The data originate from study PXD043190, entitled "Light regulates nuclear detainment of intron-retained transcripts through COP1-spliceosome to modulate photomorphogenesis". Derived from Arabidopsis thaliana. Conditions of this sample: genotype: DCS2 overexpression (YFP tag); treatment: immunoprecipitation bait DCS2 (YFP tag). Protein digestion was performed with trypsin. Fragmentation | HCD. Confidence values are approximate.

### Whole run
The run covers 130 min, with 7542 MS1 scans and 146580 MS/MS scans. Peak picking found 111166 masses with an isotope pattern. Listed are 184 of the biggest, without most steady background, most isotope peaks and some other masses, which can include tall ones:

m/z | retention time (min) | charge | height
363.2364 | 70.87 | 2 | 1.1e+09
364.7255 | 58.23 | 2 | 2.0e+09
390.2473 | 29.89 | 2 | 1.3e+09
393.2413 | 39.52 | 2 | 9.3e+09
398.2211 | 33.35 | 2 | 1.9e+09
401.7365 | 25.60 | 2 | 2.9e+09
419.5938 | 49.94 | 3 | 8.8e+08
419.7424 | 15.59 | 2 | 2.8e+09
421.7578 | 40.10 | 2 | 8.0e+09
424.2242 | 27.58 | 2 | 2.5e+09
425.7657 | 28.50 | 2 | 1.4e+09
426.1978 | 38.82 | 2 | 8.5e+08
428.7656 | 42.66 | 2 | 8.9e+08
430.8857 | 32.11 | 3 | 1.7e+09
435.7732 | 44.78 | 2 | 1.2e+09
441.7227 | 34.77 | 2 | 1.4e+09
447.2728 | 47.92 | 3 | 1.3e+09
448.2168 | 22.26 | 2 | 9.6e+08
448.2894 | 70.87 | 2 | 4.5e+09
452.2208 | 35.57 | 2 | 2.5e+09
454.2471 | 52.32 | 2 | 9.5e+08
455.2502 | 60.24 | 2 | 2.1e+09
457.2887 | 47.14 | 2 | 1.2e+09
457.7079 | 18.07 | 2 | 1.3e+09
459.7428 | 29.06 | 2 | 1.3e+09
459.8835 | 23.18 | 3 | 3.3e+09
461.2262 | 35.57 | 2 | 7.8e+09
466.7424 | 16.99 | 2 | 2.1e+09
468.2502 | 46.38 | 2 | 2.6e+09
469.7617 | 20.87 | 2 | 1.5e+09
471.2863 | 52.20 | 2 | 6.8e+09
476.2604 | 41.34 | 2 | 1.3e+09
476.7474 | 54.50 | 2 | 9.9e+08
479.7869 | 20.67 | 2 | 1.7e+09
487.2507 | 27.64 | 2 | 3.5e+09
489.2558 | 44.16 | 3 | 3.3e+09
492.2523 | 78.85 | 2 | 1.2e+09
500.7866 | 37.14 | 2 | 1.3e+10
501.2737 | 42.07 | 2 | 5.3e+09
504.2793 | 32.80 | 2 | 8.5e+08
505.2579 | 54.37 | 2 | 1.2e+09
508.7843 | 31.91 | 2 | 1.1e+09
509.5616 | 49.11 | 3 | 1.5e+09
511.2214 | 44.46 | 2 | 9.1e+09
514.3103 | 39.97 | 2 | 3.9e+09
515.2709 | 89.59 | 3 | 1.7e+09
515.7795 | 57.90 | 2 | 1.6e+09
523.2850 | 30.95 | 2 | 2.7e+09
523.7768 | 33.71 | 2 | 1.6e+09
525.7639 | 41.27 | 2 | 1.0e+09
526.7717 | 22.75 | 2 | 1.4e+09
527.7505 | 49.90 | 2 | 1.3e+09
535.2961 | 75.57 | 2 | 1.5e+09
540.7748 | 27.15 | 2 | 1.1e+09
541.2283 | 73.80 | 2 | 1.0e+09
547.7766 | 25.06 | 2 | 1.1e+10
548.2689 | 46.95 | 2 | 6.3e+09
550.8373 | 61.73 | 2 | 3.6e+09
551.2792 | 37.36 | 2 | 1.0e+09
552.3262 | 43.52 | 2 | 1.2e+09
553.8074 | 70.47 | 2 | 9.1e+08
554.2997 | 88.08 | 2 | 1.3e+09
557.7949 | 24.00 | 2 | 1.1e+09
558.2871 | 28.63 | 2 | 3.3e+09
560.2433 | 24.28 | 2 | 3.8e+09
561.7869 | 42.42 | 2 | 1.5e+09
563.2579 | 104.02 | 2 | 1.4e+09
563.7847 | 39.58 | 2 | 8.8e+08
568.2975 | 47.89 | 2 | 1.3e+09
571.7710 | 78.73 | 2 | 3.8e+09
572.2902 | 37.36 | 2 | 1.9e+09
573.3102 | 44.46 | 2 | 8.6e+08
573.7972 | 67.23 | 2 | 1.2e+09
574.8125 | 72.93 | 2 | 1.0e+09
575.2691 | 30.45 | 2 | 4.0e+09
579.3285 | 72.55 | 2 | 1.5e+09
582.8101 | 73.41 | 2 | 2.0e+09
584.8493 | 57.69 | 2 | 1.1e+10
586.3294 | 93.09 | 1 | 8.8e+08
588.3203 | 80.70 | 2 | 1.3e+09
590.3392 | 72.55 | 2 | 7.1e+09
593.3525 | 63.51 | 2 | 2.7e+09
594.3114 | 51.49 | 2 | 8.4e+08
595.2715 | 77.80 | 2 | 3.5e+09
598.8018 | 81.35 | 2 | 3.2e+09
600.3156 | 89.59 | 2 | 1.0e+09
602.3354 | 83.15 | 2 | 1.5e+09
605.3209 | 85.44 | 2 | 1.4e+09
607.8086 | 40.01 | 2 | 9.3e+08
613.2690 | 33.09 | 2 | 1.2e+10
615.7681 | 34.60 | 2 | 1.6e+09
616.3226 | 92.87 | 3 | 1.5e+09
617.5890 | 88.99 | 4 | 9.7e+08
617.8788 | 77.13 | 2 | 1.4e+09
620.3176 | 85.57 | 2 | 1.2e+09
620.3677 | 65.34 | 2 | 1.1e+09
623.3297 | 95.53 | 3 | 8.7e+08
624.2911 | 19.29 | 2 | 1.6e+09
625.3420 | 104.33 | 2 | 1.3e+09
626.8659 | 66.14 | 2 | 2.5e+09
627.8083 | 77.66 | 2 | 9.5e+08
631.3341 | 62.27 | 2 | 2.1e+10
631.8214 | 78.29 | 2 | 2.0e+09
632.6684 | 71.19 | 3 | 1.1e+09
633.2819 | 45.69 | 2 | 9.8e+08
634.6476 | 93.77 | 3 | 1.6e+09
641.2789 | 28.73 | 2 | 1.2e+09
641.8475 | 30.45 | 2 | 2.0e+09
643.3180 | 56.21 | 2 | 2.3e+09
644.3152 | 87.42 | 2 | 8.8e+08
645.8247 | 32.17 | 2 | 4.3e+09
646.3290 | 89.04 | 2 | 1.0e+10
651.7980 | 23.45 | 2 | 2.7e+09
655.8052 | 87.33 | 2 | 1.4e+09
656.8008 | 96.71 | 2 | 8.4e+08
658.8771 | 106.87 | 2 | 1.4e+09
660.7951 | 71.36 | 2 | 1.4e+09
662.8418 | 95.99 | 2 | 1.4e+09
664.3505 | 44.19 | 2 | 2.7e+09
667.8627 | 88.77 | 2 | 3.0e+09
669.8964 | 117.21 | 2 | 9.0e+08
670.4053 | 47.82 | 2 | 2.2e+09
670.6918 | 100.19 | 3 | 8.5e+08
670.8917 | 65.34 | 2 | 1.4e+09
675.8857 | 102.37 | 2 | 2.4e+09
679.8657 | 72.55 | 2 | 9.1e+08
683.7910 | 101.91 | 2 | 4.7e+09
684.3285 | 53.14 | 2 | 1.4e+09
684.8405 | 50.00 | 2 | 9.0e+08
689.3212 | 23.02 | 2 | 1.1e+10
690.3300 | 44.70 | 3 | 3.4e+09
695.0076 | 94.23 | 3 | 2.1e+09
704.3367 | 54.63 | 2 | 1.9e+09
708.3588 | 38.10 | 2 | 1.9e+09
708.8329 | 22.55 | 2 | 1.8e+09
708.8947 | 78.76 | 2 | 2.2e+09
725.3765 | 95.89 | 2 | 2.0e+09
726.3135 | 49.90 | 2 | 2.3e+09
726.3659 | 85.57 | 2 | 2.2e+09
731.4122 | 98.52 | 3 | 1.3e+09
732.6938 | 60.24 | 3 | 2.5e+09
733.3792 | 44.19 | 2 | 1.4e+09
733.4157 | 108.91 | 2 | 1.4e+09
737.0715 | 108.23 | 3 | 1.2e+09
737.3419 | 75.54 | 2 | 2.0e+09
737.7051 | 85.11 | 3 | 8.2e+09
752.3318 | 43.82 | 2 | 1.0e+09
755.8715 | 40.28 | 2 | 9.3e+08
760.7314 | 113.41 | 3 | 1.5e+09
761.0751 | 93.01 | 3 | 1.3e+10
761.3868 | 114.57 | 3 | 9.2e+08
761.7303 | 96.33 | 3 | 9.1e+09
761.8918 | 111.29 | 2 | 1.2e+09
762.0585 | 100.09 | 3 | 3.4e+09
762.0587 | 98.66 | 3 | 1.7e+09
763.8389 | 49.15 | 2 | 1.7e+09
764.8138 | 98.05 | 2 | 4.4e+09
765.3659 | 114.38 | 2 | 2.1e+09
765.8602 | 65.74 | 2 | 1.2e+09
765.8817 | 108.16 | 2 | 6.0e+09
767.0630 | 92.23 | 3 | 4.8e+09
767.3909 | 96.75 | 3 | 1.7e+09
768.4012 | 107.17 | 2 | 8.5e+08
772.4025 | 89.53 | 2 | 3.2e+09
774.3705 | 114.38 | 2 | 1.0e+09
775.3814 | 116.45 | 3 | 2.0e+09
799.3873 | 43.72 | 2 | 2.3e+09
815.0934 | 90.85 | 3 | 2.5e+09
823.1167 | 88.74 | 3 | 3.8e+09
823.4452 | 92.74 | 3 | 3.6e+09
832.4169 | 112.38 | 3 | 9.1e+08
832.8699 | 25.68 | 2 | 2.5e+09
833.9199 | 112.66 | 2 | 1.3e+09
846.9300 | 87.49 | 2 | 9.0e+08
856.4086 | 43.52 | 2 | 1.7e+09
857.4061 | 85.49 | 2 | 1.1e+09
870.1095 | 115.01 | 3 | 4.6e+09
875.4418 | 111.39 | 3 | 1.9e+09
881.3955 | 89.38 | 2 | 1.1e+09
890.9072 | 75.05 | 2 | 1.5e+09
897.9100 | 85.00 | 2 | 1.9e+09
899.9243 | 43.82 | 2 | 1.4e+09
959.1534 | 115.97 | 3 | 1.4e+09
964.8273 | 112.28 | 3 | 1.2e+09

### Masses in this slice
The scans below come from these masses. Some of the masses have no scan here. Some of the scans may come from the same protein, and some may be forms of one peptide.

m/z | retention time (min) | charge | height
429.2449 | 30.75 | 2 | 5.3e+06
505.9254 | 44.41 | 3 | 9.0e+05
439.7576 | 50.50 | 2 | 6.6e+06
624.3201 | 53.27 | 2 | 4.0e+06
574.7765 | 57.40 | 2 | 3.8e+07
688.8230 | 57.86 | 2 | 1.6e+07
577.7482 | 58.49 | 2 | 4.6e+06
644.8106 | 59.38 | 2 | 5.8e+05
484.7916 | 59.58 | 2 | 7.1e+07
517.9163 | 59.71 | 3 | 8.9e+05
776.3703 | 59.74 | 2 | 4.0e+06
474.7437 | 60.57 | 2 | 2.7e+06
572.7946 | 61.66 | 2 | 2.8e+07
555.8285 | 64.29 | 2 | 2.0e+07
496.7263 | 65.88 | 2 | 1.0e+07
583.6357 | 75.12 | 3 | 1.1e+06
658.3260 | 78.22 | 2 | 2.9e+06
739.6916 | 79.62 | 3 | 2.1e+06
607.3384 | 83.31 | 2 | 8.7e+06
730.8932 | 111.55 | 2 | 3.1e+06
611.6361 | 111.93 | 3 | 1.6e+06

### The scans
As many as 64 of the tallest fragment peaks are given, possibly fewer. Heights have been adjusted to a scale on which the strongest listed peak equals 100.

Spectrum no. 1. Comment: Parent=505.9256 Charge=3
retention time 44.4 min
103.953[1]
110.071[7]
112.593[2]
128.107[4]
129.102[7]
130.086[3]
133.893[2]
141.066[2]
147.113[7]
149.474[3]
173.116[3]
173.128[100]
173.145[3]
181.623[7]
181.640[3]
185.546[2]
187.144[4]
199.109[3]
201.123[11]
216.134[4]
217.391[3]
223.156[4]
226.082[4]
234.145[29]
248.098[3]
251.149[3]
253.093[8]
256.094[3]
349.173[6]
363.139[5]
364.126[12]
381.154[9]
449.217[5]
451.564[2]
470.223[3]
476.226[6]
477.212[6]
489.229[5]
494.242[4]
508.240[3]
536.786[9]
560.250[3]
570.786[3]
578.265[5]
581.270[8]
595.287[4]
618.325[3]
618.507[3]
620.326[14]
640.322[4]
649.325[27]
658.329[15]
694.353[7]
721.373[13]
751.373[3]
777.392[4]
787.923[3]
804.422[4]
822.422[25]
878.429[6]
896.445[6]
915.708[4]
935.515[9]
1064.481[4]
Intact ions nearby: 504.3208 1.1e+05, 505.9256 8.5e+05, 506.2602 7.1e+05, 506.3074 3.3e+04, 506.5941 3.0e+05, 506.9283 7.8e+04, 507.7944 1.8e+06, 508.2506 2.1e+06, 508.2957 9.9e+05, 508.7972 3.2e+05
Top candidate: SIQDHITTIGTDSK [near certain, 99%]
Peaks accounted for: a2 = 173.13, y2 = 234.15, y12-H2O^2 = 649.33, y8 = 822.42, y12^2 = 658.33, y6 = 620.33, y7 = 721.37, b2 = 201.12, y9 = 935.52, y10^2 = 536.79, QDH internal = 381.15, DH internal = 253.09, b5 = 581.27, imm(H) = 110.07, y1-H2O = 129.10, b6 = 694.35, y1 = 147.11, b8 = 896.45, y3 = 349.17, b8-H2O = 878.43, y5-H2O = 489.23, y2-H2O = 216.13, b7-H2O = 777.39, HI-CO internal = 223.16, HI internal = 251.15, y1-NH3 = 130.09

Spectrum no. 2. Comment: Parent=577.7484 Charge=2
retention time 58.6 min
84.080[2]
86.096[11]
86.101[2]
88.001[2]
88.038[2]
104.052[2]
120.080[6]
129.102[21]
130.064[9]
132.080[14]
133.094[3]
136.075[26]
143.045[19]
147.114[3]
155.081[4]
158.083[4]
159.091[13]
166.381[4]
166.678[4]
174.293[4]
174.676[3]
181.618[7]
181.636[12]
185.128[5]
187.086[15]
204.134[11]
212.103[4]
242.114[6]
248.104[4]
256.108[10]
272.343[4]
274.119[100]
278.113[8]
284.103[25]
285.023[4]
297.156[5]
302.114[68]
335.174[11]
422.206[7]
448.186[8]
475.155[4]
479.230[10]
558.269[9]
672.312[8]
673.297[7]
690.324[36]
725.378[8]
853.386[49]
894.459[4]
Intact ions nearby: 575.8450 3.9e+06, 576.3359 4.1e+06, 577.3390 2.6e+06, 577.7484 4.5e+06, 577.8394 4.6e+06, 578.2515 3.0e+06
Top candidate: DWYNPGSMGK [near certain, 99%]
Peaks accounted for: a2 = 274.12, b2 = 302.11, y8 = 853.39, y7 = 690.32, imm(Y) = 136.08, b2-H2O = 284.10, y1-H2O = 129.10, imm(W) = 159.09, y3 = 335.17, y2 = 204.13, y5 = 479.23, y6-H2O = 558.27, YN internal = 278.11, y7-H2O = 672.31, y7-NH3 = 673.30, y4 = 422.21, PGS internal = 242.11, NP internal = 212.10, PG internal = 155.08, y1 = 147.11, imm(K-NH3) = 84.08, a1 = 88.04, imm(M) = 104.05

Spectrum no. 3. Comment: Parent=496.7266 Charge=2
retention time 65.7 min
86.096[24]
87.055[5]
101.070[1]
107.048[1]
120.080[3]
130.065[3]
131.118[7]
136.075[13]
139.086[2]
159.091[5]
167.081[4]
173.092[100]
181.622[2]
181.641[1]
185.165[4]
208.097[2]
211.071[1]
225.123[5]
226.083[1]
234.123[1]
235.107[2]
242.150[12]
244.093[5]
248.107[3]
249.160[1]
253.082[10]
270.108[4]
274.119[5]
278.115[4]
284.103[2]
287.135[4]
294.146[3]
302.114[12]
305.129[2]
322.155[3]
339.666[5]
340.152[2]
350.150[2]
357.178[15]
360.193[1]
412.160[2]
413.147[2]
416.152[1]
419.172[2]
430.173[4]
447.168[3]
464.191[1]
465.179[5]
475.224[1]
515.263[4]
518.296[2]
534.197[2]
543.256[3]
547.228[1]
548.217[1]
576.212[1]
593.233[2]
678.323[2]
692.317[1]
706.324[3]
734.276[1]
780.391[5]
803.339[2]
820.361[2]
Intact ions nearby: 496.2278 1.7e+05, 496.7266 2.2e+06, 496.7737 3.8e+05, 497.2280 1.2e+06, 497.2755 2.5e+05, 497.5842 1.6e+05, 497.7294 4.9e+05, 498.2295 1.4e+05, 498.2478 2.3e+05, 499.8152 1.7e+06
Top candidate: LQDWYNPG [very likely, 95%]
Peaks accounted for: y2 = 173.09, imm(L/I) = 86.10, b3 = 357.18, imm(Y) = 136.08, DW internal = 302.11, b2 = 242.15, QD internal = 244.09, DW-CO internal = 274.12, b2-NH3 = 225.12, DWY internal = 465.18, imm(W) = 159.09, imm(N) = 87.06, a4 = 515.26, QDW internal = 430.17, YN internal = 278.12, y3 = 287.14, y3-NH3 = 270.11, b4 = 543.26, b5 = 706.32, WY-CO internal = 322.16, WY internal = 350.15, a5 = 678.32, b6-NH3 = 803.34, b6 = 820.36, b3-NH3 = 340.15, QDWY internal = 593.23, y6-NH3 = 734.28, WYN internal = 464.19, imm(Q) = 101.07

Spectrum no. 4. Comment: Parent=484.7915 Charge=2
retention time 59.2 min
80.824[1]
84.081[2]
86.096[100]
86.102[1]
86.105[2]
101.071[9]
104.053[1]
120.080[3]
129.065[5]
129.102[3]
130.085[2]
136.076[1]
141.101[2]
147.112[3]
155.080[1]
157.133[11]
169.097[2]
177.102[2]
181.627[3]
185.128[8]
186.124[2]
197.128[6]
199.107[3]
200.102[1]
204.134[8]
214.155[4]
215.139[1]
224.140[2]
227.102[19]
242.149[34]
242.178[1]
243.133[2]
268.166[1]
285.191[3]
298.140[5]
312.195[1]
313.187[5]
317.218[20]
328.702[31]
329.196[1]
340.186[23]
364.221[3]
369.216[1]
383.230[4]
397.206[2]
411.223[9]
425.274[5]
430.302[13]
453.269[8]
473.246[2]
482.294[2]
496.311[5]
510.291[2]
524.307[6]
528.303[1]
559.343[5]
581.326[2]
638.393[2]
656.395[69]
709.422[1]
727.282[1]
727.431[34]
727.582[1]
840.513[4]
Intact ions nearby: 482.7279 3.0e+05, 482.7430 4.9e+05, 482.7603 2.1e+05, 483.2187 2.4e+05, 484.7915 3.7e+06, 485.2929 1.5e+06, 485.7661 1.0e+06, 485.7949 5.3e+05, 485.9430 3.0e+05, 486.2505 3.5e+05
Top candidate: GAIAPEILGK [near certain, 99%]
Peaks accounted for: imm(L/I) = 86.10, y6 = 656.40, b3 = 242.15, y7 = 727.43, y6^2 = 328.70, PEI internal = 340.19, y3 = 317.22, PE internal = 227.10, y4 = 430.30, AI-CO internal = 157.13, IAPE internal = 411.22, a2 = 101.07, PEIL internal = 453.27, AI internal = 185.13, y2 = 204.13, APE internal = 298.14, y5 = 559.34, b2 = 129.07, b4 = 313.19, y8 = 840.51, a3 = 214.16, y1 = 147.11, a4 = 285.19, PE-CO internal = 199.11, y1-H2O = 129.10, y7^2 = 364.22, PEILG internal = 510.29, AP internal = 169.10, y2-H2O = 186.12, b3-H2O = 224.14, y6-H2O = 638.39, imm(K-NH3) = 84.08, EI internal = 243.13, AP-CO internal = 141.10, y1-NH3 = 130.09, y7-H2O = 709.42, EI-CO internal = 215.14

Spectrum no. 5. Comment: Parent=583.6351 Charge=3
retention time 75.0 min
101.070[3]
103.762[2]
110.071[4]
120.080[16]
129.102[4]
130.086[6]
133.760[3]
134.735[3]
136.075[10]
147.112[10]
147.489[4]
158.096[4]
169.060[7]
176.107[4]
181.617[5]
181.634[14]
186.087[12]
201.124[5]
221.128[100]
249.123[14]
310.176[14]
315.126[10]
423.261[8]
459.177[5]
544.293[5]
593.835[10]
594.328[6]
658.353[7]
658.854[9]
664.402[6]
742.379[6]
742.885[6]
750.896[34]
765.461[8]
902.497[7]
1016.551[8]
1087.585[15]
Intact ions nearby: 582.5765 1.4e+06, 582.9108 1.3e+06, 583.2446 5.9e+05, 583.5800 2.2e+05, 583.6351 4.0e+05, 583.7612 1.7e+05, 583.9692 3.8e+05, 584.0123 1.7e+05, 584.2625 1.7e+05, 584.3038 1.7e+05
Top candidate: TFGQEVANHTLQLYK [near certain, 99%]
Peaks accounted for: a2 = 221.13, y13^2 = 750.90, imm(F) = 120.08, y9 = 1087.59, b2 = 249.12, y2 = 310.18, GQ internal = 186.09, y1 = 147.11, imm(Y) = 136.08, y10^2 = 593.84, y11^2 isotope = 658.85, y6 = 765.46, y3 = 423.26, y8 = 1016.55, y11^2 = 658.35, y7 = 902.50, y13-NH3^2 isotope = 742.89, y13-NH3^2 = 742.38, y5 = 664.40, y1-NH3 = 130.09, y9^2 = 544.29, imm(H) = 110.07, y1-H2O = 129.10, imm(Q) = 101.07

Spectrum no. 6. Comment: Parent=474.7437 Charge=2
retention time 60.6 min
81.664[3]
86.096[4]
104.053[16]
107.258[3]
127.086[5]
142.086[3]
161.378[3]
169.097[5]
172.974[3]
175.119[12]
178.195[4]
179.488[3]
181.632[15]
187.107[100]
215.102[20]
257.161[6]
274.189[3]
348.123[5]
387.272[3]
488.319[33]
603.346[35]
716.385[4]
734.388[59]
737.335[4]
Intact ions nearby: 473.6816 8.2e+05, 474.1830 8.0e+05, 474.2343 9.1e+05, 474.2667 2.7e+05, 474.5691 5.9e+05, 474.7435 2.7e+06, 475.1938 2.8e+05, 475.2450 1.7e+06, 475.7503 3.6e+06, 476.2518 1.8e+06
Top candidate: DVMDTIVR [near certain, 99%]
Peaks accounted for: a2 = 187.11, y6 = 734.39, y5 = 603.35, y4 = 488.32, b2 = 215.10, imm(M) = 104.05, y1 = 175.12, y2-NH3 = 257.16, MDT internal = 348.12, imm(L/I) = 86.10, y3 = 387.27, y2 = 274.19

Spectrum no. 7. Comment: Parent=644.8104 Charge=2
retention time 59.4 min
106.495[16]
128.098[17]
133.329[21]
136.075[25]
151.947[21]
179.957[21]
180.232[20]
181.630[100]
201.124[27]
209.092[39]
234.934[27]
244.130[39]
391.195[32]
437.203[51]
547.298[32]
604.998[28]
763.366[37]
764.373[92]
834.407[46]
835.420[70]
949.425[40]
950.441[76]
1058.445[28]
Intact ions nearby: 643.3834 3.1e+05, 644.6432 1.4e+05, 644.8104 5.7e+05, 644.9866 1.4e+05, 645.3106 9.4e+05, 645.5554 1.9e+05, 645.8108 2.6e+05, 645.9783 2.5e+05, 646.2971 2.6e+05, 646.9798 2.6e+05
Top candidate: EPLDASEFRPQ [near certain, 99%]
Peaks accounted for: b4-H2O = 437.20, y7 = 834.41, y8 = 949.43, b2-H2O = 209.09, y2 = 244.13, y6 = 763.37, y4 = 547.30

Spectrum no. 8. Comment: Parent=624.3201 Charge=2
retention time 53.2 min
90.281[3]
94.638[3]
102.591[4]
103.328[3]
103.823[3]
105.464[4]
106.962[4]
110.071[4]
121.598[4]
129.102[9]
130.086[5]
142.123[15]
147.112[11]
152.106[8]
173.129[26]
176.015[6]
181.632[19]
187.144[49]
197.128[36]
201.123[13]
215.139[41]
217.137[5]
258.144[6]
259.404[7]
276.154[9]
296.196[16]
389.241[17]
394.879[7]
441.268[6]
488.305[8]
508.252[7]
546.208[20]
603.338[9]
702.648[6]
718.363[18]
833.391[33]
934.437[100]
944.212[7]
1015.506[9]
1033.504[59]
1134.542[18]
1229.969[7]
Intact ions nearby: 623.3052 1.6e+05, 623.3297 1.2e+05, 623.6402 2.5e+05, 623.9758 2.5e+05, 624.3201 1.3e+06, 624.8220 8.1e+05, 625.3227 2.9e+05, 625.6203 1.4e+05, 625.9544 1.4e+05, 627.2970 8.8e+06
Top candidate: LTVTDDDVIEK [near certain, 99%]
Peaks accounted for: y8 = 934.44, y9 = 1033.50, a2 = 187.14, b2 = 215.14, b2-H2O = 197.13, y7 = 833.39, TV-CO internal = 173.13, y10 = 1134.54, y6 = 718.36, y3 = 389.24, b3-H2O = 296.20, TV internal = 201.12, y1 = 147.11, y5 = 603.34, y1-H2O = 129.10, y9-H2O = 1015.51, y2 = 276.15, y4 = 488.31, y9-H2O^2 = 508.25, y2-H2O = 258.14, y1-NH3 = 130.09

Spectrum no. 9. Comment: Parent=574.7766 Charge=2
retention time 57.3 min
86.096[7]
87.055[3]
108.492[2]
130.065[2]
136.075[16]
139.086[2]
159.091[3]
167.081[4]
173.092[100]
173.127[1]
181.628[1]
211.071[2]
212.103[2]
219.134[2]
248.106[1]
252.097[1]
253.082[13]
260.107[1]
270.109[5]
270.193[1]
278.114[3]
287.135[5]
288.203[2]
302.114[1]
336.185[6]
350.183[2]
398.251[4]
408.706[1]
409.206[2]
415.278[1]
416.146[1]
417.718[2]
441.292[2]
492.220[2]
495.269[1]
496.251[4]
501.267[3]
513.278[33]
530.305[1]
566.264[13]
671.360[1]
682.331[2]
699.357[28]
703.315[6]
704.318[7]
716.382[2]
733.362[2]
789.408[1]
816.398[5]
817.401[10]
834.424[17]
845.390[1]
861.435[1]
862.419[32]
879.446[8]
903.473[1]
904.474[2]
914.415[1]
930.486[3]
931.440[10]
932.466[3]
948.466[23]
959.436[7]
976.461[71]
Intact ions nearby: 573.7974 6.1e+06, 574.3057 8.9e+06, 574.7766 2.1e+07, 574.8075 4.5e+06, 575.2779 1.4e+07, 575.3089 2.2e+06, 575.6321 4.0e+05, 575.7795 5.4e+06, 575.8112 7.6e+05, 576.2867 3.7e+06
Relative to scan 3, this peptide measures about 156.10 Da heavier. The peaks in common include that scan's y2 and y3. Shifted by that mass: scan 3's b2 to 398.25 (b3 here), b3 to 513.28 (b4 here), b4 to 699.36 (b5 here), b5 to 862.42 (b6 here), b6 to 976.46 (b7 here).
Top candidate: RLQDWYNPG [near certain, 99%]
Peaks accounted for: y2 = 173.09, b7 = 976.46, b4 = 513.28, b6 = 862.42, b5 = 699.36, a7 = 948.47, a6 = 834.42, imm(Y) = 136.08, precursor-NH3^2 = 566.26, imm(L/I) = 86.10, b7-NH3 = 959.44, y3 = 287.14, y3-NH3 = 270.11, b3 = 398.25, b4-NH3 = 496.25, imm(W) = 159.09, YN internal = 278.11, imm(N) = 87.06, b5^2 = 350.18, b5-NH3 = 682.33, NP internal = 212.10, b2 = 270.19, DW internal = 302.11, b6-NH3 = 845.39, a5 = 671.36, b4-H2O = 495.27

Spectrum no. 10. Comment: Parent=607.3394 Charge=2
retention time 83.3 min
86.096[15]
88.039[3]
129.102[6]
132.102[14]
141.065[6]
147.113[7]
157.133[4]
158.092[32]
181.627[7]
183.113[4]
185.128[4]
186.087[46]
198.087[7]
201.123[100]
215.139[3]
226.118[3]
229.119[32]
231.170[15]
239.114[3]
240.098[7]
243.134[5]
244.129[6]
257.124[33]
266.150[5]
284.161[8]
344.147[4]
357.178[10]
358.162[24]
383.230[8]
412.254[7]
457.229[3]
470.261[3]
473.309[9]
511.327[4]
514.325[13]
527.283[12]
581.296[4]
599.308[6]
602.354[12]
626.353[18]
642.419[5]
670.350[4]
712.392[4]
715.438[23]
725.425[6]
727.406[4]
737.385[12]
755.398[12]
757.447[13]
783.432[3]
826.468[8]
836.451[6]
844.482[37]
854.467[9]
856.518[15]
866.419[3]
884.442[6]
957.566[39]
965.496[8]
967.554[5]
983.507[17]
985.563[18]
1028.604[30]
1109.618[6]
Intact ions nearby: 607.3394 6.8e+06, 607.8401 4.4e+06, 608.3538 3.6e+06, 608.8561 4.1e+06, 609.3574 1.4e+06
Top candidate: NAALELENIVK [near certain, 99%]
Peaks accounted for: b2 = 186.09, y8 = 957.57, y7 = 844.48, b3 = 257.12, a2 = 158.09, y9 = 1028.60, y6 = 715.44, imm(L/I) = 86.10, y5 = 602.35, LEN internal = 357.18, y4 = 473.31, y7-H2O = 826.47, b3-NH3 = 240.10, y1 = 147.11, y1-H2O = 129.10, LENI internal = 470.26, b3-H2O = 239.11

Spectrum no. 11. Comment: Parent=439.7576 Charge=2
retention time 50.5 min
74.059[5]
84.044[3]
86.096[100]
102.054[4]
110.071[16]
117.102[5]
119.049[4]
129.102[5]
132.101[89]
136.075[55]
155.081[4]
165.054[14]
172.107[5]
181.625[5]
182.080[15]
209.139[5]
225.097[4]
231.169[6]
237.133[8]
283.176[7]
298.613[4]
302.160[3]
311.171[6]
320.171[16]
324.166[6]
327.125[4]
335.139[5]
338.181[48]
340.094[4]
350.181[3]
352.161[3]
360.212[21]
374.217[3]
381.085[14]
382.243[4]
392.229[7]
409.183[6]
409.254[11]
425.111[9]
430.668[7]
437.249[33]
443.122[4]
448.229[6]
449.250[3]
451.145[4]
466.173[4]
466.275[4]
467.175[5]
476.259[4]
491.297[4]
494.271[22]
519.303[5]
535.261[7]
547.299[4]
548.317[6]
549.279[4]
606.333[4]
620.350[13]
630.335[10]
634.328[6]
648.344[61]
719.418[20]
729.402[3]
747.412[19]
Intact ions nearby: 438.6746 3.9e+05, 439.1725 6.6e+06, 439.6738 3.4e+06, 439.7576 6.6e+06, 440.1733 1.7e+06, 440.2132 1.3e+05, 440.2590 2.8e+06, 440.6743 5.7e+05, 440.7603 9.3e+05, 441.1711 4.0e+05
Top candidate: LSHVGPGVL [near certain, 98%]
Peaks accounted for: imm(L/I) = 86.10, y1 = 132.10, b7 = 648.34, b3 = 338.18, b4 = 437.25, b5 = 494.27, a8 = 719.42, b8 = 747.41, b3-H2O = 320.17, imm(H) = 110.07, a7 = 620.35, a4 = 409.25, b7-H2O = 630.34, HV internal = 237.13, SHV internal = 324.17, y2 = 231.17, VGPG internal = 311.17, HV-CO internal = 209.14, SH internal = 225.10, GP internal = 155.08, a5 = 466.28, b5-H2O = 476.26, b8-H2O = 729.40

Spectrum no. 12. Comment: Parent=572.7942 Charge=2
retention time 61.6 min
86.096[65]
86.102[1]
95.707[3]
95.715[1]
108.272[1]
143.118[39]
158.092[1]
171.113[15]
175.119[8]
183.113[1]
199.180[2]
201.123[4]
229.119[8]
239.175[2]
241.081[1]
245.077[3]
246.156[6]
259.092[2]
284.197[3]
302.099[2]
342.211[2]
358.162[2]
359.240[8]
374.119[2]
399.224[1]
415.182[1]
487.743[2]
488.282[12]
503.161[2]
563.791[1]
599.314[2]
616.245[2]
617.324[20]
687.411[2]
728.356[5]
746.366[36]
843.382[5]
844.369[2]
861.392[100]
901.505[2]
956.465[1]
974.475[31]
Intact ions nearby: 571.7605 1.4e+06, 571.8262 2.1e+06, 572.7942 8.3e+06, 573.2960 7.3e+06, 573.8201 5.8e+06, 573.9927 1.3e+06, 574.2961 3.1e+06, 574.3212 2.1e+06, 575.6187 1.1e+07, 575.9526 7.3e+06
Top candidate: GLIDEEELAR [near certain, 99%]
Peaks accounted for: y7 = 861.39, imm(L/I) = 86.10, a2 = 143.12, y6 = 746.37, y8 = 974.48, y5 = 617.32, b2 = 171.11, y4 = 488.28, y1 = 175.12, ID internal = 229.12, y3 = 359.24, y2 = 246.16, y6-H2O = 728.36, y7-H2O = 843.38, ID-CO internal = 201.12, b3 = 284.20, DE internal = 245.08, y7-NH3 = 844.37, DEEE internal = 503.16, y8^2 = 487.74, IDE internal = 358.16, DEE internal = 374.12, EE internal = 259.09, y3-NH3 = 342.21, y5-H2O = 599.31, y8-H2O = 956.47, b4 = 399.22, precursor-H2O^2 = 563.79, EE-H2O internal = 241.08, y1-NH3 = 158.09

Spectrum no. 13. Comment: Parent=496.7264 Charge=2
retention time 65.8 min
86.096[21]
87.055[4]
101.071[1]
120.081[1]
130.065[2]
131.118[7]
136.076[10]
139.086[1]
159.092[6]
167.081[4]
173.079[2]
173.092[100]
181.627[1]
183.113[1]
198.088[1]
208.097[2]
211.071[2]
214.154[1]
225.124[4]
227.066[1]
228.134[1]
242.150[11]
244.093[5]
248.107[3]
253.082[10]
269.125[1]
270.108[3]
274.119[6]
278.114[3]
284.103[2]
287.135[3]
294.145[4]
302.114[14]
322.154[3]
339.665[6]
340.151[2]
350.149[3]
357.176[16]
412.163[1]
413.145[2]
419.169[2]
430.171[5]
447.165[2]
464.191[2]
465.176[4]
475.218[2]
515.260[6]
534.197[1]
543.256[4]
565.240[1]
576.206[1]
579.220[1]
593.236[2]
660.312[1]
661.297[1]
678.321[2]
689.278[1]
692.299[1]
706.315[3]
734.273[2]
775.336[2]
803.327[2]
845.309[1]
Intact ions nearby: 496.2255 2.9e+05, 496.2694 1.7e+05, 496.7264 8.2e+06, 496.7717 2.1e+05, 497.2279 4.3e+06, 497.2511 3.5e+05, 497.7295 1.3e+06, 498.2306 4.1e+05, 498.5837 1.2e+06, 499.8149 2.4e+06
The same precursor as scan 3 and at about the same time. Shared peaks include that scan's b2, b3, b4, b5, y2 and y3.
Top candidate: LQDWYNPG [very likely, 95%]
Peaks accounted for: y2 = 173.09, imm(L/I) = 86.10, b3 = 357.18, DW internal = 302.11, b2 = 242.15, imm(Y) = 136.08, DW-CO internal = 274.12, imm(W) = 159.09, a4 = 515.26, QD internal = 244.09, QDW internal = 430.17, DWY internal = 465.18, imm(N) = 87.06, b2-NH3 = 225.12, b4 = 543.26, YN internal = 278.11, b5 = 706.32, WY-CO internal = 322.15, y3 = 287.14, WY internal = 350.15, y3-NH3 = 270.11, WYN internal = 464.19, a5 = 678.32, y6-NH3 = 734.27, b3-NH3 = 340.15, QDWY internal = 593.24, DWYN internal = 579.22, imm(Q) = 101.07, a2 = 214.15, y3-H2O = 269.13

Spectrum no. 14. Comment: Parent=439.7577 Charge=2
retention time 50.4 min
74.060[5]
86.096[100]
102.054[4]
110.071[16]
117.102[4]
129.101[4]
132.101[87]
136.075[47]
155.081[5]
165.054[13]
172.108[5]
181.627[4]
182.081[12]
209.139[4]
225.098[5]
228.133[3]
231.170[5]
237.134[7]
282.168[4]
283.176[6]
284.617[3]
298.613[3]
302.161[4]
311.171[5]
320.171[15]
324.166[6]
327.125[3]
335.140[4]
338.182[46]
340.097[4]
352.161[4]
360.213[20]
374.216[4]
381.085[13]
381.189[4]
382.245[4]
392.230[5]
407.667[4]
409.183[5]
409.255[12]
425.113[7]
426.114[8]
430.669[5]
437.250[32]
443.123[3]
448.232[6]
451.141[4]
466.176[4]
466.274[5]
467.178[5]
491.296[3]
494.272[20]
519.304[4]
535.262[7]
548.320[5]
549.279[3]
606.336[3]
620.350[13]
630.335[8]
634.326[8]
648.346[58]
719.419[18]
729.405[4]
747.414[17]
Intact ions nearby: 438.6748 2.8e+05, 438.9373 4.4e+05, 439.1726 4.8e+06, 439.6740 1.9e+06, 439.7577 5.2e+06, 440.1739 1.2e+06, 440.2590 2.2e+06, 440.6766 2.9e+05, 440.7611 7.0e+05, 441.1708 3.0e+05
Same precursor as scan 11 and at about the same time. The peaks in common include that scan's b3, b4, b5, b7, b8, y1 and y2.
Top candidate: LSHVGPGVL [near certain, 98%]
Peaks accounted for: imm(L/I) = 86.10, y1 = 132.10, b7 = 648.35, b3 = 338.18, b4 = 437.25, b5 = 494.27, a8 = 719.42, b8 = 747.41, imm(H) = 110.07, b3-H2O = 320.17, a7 = 620.35, a4 = 409.26, b7-H2O = 630.34, HV internal = 237.13, SHV internal = 324.17, VGPG internal = 311.17, GP internal = 155.08, y2 = 231.17, SH internal = 225.10, a5 = 466.27, b8-H2O = 729.41, HV-CO internal = 209.14, SHVG internal = 381.19

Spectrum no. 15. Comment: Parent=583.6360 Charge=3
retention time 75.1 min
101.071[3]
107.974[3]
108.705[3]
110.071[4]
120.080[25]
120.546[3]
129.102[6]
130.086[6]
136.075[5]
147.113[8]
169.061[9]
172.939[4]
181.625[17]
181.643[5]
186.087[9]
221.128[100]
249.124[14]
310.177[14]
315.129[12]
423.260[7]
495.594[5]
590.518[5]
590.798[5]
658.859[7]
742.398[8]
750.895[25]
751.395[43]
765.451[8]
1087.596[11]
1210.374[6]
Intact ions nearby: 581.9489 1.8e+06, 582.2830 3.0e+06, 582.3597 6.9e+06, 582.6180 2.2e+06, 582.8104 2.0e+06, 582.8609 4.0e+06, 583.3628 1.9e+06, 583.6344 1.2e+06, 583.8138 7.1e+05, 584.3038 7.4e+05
Same precursor as scan 5 and at about the same time. Recurring here: that scan's b2, y1, y2, y3, y6, y9 and y13^2.
Top candidate: TFGQEVANHTLQLYK [very likely, 90%]
Peaks accounted for: a2 = 221.13, y13^2 isotope = 751.40, y13^2 = 750.90, imm(F) = 120.08, b2 = 249.12, y2 = 310.18, GQE internal = 315.13, y9 = 1087.60, GQ internal = 186.09, y6 = 765.45, y1 = 147.11, y3 = 423.26, y1-NH3 = 130.09, y1-H2O = 129.10, imm(Y) = 136.08, b11-H2O^2 = 590.80, imm(H) = 110.07, imm(Q) = 101.07

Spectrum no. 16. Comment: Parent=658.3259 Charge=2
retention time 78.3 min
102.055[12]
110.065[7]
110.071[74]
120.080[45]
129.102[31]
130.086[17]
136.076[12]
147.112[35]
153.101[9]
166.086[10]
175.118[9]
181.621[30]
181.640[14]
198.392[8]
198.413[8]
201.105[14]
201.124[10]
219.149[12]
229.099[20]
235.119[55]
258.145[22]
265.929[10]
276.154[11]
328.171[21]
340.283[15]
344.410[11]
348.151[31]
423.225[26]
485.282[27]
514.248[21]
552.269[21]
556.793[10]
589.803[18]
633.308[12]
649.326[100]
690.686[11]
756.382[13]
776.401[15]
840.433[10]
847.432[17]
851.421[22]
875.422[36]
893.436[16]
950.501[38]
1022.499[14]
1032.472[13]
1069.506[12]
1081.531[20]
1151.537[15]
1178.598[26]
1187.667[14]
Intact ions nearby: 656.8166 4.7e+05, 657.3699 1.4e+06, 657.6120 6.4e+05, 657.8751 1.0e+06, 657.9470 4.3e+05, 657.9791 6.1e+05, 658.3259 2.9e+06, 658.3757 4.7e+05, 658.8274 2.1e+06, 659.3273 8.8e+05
Top candidate: HPMVWIEFEK [near certain, 99%]
Peaks accounted for: precursor-H2O^2 = 649.33, imm(H) = 110.07, b2 = 235.12, imm(F) = 120.08, y7 = 950.50, b7-H2O = 875.42, y1 = 147.11, y1-H2O = 129.10, b3-H2O = 348.15, y9 = 1178.60, y3 = 423.23, y6 = 851.42, y2-H2O = 258.15, PMV internal = 328.17, PMVW internal = 514.25, y4 = 552.27, PM internal = 229.10, y8 = 1081.53, y9^2 = 589.80, y1-NH3 = 130.09, b7 = 893.44, b9-H2O = 1151.54, PM-CO internal = 201.11, b8-H2O = 1022.50, imm(E) = 102.06, b5-H2O = 633.31, y2 = 276.15

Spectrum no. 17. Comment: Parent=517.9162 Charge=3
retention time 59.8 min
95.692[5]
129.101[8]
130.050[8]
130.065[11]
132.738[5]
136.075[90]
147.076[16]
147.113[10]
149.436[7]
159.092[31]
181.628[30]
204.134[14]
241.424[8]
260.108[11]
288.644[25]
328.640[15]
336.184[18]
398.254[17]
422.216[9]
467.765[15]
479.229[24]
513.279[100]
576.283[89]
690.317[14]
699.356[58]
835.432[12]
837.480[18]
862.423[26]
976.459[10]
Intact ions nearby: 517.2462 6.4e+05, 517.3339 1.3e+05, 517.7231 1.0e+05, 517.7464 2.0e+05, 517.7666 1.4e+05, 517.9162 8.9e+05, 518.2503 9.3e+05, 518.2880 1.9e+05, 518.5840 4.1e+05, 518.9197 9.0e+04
Against scan 2, the neutral mass is about 397.24 Da heavier. The peaks in common include that scan's y1, y2 and y5. Shifted by that mass: that scan's b2 to 699.36 (b5 here).
Top candidate: RLQDWYNPGSMGK [near certain, 99%]
Peaks accounted for: b4 = 513.28, imm(Y) = 136.08, y6 = 576.28, b5 = 699.36, imm(W) = 159.09, b6 = 862.42, y6^2 = 288.64, y5 = 479.23, b3 = 398.25, y2 = 204.13, y1 = 147.11, b7 = 976.46, y1-H2O = 129.10

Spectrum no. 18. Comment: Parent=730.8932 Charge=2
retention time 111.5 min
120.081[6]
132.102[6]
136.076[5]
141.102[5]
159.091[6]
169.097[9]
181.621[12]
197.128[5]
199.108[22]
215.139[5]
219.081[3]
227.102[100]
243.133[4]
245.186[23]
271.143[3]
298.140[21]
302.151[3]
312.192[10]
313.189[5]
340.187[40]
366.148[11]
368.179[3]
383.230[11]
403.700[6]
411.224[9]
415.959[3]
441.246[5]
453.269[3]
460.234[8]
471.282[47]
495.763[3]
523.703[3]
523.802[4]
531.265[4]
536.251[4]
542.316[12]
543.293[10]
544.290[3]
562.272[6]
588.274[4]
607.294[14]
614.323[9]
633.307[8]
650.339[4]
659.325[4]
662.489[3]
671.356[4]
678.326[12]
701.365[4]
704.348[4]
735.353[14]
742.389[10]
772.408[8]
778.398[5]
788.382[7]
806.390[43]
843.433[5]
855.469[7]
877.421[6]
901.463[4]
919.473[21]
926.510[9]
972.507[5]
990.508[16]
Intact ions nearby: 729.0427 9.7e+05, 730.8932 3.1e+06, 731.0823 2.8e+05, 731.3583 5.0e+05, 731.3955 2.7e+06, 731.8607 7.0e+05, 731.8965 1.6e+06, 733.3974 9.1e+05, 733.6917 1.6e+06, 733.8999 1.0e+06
Top candidate: FAM[Oxidation]LGAAGAIAPEIL [near certain, 99%]
Peaks accounted for: y4 = 471.28, b9 = 806.39, PEI internal = 340.19, y2 = 245.19, b10 = 919.47, APE internal = 298.14, b11 = 990.51, b8 = 735.35, b6 = 607.29, b7 = 678.33, y5 = 542.32, b3 = 366.15, b6-CH4SO = 543.29, b9-CH4SO = 742.39, b11-CH4SO = 926.51, IAPE internal = 411.22, b9-H2O = 788.38, b10-CH4SO = 855.47, y1 = 132.10, imm(F) = 120.08, LGAA internal = 313.19, b11-H2O = 972.51, b5 = 536.25, b8-CH4SO = 671.36, b10-H2O = 901.46, y4-H2O = 453.27, b3-CH4SO = 302.15

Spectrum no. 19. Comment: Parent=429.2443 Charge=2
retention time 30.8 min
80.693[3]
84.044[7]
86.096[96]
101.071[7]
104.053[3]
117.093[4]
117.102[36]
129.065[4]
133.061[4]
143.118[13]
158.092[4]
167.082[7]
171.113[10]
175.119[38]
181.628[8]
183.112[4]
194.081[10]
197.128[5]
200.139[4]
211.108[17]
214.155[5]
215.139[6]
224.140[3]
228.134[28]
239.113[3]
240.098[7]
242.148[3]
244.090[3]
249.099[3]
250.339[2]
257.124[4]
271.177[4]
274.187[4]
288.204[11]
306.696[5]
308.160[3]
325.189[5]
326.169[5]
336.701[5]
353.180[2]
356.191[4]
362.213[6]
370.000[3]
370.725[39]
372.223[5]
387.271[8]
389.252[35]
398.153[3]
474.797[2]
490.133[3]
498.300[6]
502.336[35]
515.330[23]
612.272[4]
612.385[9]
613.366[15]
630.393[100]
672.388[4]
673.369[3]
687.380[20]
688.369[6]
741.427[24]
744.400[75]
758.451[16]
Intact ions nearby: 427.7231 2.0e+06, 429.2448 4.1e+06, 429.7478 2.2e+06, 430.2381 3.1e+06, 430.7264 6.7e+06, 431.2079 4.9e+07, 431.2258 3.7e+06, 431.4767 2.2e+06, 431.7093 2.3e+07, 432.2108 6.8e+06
Top candidate: LGGDQLVR [near certain, 99%]
Peaks accounted for: imm(L/I) = 86.10, y7 = 744.40, y1 = 175.12, b3 = 228.13, y4 = 515.33, y6 = 687.38, a2 = 143.12, b2 = 171.11, y3 = 387.27, imm(Q-NH3) = 84.04, imm(Q) = 101.07, y4-NH3 = 498.30, y2 = 274.19, y1-NH3 = 158.09, a3 = 200.14
Probably co-isolated: VQQITIR [z=2] - y2 = 288.20, b3 = 356.19, y3 = 389.25, y4 = 502.34, y5 = 630.39, y6 = 758.45

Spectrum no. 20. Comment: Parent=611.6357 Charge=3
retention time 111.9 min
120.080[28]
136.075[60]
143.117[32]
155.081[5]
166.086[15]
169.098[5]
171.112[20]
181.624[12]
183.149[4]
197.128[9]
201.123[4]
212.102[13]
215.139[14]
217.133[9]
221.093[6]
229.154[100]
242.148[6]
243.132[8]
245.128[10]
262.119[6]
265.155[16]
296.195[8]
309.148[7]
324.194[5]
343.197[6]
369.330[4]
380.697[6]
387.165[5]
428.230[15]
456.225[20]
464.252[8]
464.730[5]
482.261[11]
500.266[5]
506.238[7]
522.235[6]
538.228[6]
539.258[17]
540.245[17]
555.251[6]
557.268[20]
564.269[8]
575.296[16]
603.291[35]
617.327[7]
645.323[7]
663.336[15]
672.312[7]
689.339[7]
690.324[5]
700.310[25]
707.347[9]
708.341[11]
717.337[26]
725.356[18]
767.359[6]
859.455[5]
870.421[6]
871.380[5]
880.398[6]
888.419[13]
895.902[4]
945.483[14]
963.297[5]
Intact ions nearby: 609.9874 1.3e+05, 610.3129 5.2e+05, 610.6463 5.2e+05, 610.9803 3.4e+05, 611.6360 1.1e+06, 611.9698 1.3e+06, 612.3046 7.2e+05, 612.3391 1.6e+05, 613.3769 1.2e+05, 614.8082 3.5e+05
Top candidate: GLAGSGNPAYPGGPFFNPL [very likely, 90%]
Peaks accounted for: y2 = 229.15, imm(Y) = 136.08, PFFNP internal = 603.29, a2 = 143.12, imm(F) = 120.08, b7 = 557.27, PGGPF internal = 456.23, b2 = 171.11, b9 = 725.36, b7-NH3 = 540.25, b7-H2O = 539.26, y9 = 945.48, NP internal = 212.10, b10 = 888.42, PF internal = 245.13, b9-H2O = 707.35, PF-CO internal = 217.13, PFFN internal = 506.24, y3 = 343.20, b3 = 242.15, FN internal = 262.12, PA internal = 169.10, PG internal = 155.08

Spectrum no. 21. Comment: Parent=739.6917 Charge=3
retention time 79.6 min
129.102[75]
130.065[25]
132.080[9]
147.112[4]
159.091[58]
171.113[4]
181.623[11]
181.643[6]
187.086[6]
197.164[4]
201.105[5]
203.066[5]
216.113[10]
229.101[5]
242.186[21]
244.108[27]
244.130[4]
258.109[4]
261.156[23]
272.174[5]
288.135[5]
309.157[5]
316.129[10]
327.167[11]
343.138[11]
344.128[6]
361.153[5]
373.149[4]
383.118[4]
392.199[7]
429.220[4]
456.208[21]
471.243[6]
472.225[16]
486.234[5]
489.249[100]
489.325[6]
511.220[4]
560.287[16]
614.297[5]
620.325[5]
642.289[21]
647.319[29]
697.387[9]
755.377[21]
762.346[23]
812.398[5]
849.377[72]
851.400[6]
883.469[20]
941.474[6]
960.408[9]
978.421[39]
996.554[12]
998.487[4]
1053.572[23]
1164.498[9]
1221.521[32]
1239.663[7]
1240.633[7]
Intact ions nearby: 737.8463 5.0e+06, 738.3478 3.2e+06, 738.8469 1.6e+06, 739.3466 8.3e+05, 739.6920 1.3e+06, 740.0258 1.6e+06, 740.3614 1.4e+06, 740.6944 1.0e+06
Top candidate: LKPTQEWIGWESDSAPMNK [near certain, 99%]
Peaks accounted for: y4 = 489.25, y1-H2O = 129.10, y8 = 849.38, imm(W) = 159.09, y9 = 978.42, y11 = 1221.52, y6 = 647.32, GW internal = 244.11, y2 = 261.16, y7 = 762.35, b9 = 1053.57, PTQEW internal = 642.29, PTQE internal = 456.21, b2 = 242.19, PTQEWI internal = 755.38, b7 = 883.47, y4-NH3 = 472.23, y5 = 560.29, b8 = 996.55, PTQ internal = 327.17, EW internal = 316.13, GW-CO internal = 216.11, y9-H2O = 960.41, b6 = 697.39, y10 = 1164.50, y3 = 392.20, b10 = 1239.66, SD internal = 203.07, EWIG internal = 486.23, PM-CO internal = 201.11, PTQ-H2O internal = 309.16, b10^2 = 620.33, EW-CO internal = 288.14, PM internal = 229.10, y1 = 147.11, GWE internal = 373.15, IG internal = 171.11, y2-NH3 = 244.13, QE internal = 258.11

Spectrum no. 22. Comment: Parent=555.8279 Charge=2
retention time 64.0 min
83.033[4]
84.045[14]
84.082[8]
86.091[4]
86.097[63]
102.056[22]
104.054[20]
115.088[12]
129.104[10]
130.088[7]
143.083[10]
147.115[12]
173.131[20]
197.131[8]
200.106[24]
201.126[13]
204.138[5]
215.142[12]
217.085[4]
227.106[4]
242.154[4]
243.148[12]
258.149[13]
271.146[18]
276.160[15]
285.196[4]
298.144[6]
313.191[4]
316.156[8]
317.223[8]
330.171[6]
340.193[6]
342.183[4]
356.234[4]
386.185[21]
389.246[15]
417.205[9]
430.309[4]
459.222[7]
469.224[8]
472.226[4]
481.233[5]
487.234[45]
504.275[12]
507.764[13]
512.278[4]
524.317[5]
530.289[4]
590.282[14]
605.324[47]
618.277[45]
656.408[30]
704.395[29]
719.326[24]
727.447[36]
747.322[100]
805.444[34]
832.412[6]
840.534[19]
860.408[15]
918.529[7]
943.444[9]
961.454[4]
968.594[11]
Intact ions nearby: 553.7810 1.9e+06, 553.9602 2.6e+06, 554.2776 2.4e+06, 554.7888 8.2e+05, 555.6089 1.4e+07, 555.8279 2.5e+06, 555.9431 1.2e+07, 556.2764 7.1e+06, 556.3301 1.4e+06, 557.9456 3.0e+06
Compared with scan 4, this peptide measures about 142.07 Da heavier. The peaks in common include scan 4's y1, y2, y3, y4, y6 and y7. Moved by the same mass: scan 4's b2 to 271.15 (b4 here).
Top candidate: AAGAIAPEILGK [near certain, 99%]
Peaks accounted for: imm(L/I) = 86.10, y7 = 727.45, y6 = 656.41, b3 = 200.11, imm(E) = 102.06, y8 = 840.53, b4 = 271.15, imm(E-H2O) = 84.05, y1 = 147.12, a4 = 243.15, a2 = 115.09, y10 = 968.59, y1-H2O = 129.10, b2 = 143.08, y3 = 317.22, imm(K-NH3) = 84.08, y1-NH3 = 130.09, PEI internal = 340.19, APE internal = 298.14, y2 = 204.14, y4 = 430.31, AGAI internal = 313.19, GAI internal = 242.15

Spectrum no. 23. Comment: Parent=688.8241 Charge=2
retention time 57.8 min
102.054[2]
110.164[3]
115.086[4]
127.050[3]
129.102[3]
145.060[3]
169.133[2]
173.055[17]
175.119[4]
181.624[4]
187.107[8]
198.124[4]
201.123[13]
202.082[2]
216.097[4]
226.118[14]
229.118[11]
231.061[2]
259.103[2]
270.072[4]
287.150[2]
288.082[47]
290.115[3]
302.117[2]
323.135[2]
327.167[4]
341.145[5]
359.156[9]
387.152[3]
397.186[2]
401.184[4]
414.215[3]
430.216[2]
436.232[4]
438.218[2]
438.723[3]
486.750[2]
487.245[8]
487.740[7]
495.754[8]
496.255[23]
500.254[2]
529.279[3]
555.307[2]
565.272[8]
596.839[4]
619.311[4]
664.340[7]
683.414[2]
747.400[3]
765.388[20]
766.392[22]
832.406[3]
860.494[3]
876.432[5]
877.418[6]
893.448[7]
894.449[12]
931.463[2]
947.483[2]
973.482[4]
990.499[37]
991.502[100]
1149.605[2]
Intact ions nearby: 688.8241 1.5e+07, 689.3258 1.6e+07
Top candidate: GDDVPQTVENFR [near certain, 99%]
Peaks accounted for: b3 = 288.08, y8 = 990.50, y6 = 765.39, b2 = 173.06, a4 = 359.16, y8-NH3^2 = 487.25, y8^2 = 495.75, y4 = 565.27, y5 = 664.34, y7 = 893.45, y8-NH3 = 973.48, b3-H2O = 270.07, y3 = 436.23, y1 = 175.12, PQT internal = 327.17, a2 = 145.06, b4 = 387.15, y7-H2O^2 = 438.22, imm(E) = 102.05, y8-H2O^2 = 486.75

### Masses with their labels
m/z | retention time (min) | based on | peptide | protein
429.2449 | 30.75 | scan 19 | LGGDQLVR | VAC14
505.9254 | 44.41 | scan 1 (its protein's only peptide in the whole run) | SIQDHITTIGTDSK | MSI4 (rests on one peptide)
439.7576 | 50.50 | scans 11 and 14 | LSHVGPGVL | PNSL5
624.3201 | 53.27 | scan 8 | LTVTDDDVIEK | UBA2
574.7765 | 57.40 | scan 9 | RLQDWYNPG | LHCA3
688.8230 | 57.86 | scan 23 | GDDVPQTVENFR | PNSL5
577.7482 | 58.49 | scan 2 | DWYNPGSMGK | LHCA3
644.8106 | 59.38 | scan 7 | EPLDASEFRPQ | UBA2
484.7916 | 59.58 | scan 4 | GAIAPEILGK | LHCA3
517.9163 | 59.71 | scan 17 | RLQDWYNPGSMGK | LHCA3
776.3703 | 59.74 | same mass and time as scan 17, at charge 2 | RLQDWYNPGSMGK | LHCA3
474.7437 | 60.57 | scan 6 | DVMDTIVR | FHY1
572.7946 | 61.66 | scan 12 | GLIDEEELAR | FHY1
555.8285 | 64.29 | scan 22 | AAGAIAPEILGK | LHCA3
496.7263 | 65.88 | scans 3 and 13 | LQDWYNPG | LHCA3
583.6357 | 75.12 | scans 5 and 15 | TFGQEVANHTLQLYK | SDH6
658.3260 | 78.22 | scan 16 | HPMVWIEFEK | FHY1
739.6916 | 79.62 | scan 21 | LKPTQEWIGWESDSAPMNK | MWD9.13
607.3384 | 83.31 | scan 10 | NAALELENIVK | VAC14
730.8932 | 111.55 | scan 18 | FAM[Oxidation]LGAAGAIAPEIL | LHCA3
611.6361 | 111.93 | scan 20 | GLAGSGNPAYPGGPFFNPL | LHCA3

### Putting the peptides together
- Scans 2, 3, 4, 9, 13, 17, 18, 20 and 22: 8 peptides of Photosystem I chlorophyll a/b-binding protein 3-1, chloroplastic (LHCA3, Q9SY97). These scans cover residues 106-122, 170-182 and 191-209 of its 273 residues.
- Scans 6, 12 and 16: 3 peptides of Flavin mononucleotide hydrolase 1, chloroplatic (FHY1, Q84VZ1). These scans cover residues 53-60 and 83-102 of its 245 residues.
- Scans 7 and 8: 2 peptides of Ubiquitin-activating enzyme E1 2 (UBA2, P92974). These scans cover residues 458-468 and 521-531 of its 1077 residues.
- Scans 10 and 19: 2 peptides of Protein VAC14 homolog (VAC14, Q9ZU97). These scans cover residues 26-36 and 285-292 of its 743 residues.
- Scans 11, 14 and 23: 2 peptides of Photosynthetic NDH subunit of lumenal location 5, chloroplastic (PNSL5, Q9ASS6). These scans cover residues 115-126 and 179-187 of its 259 residues.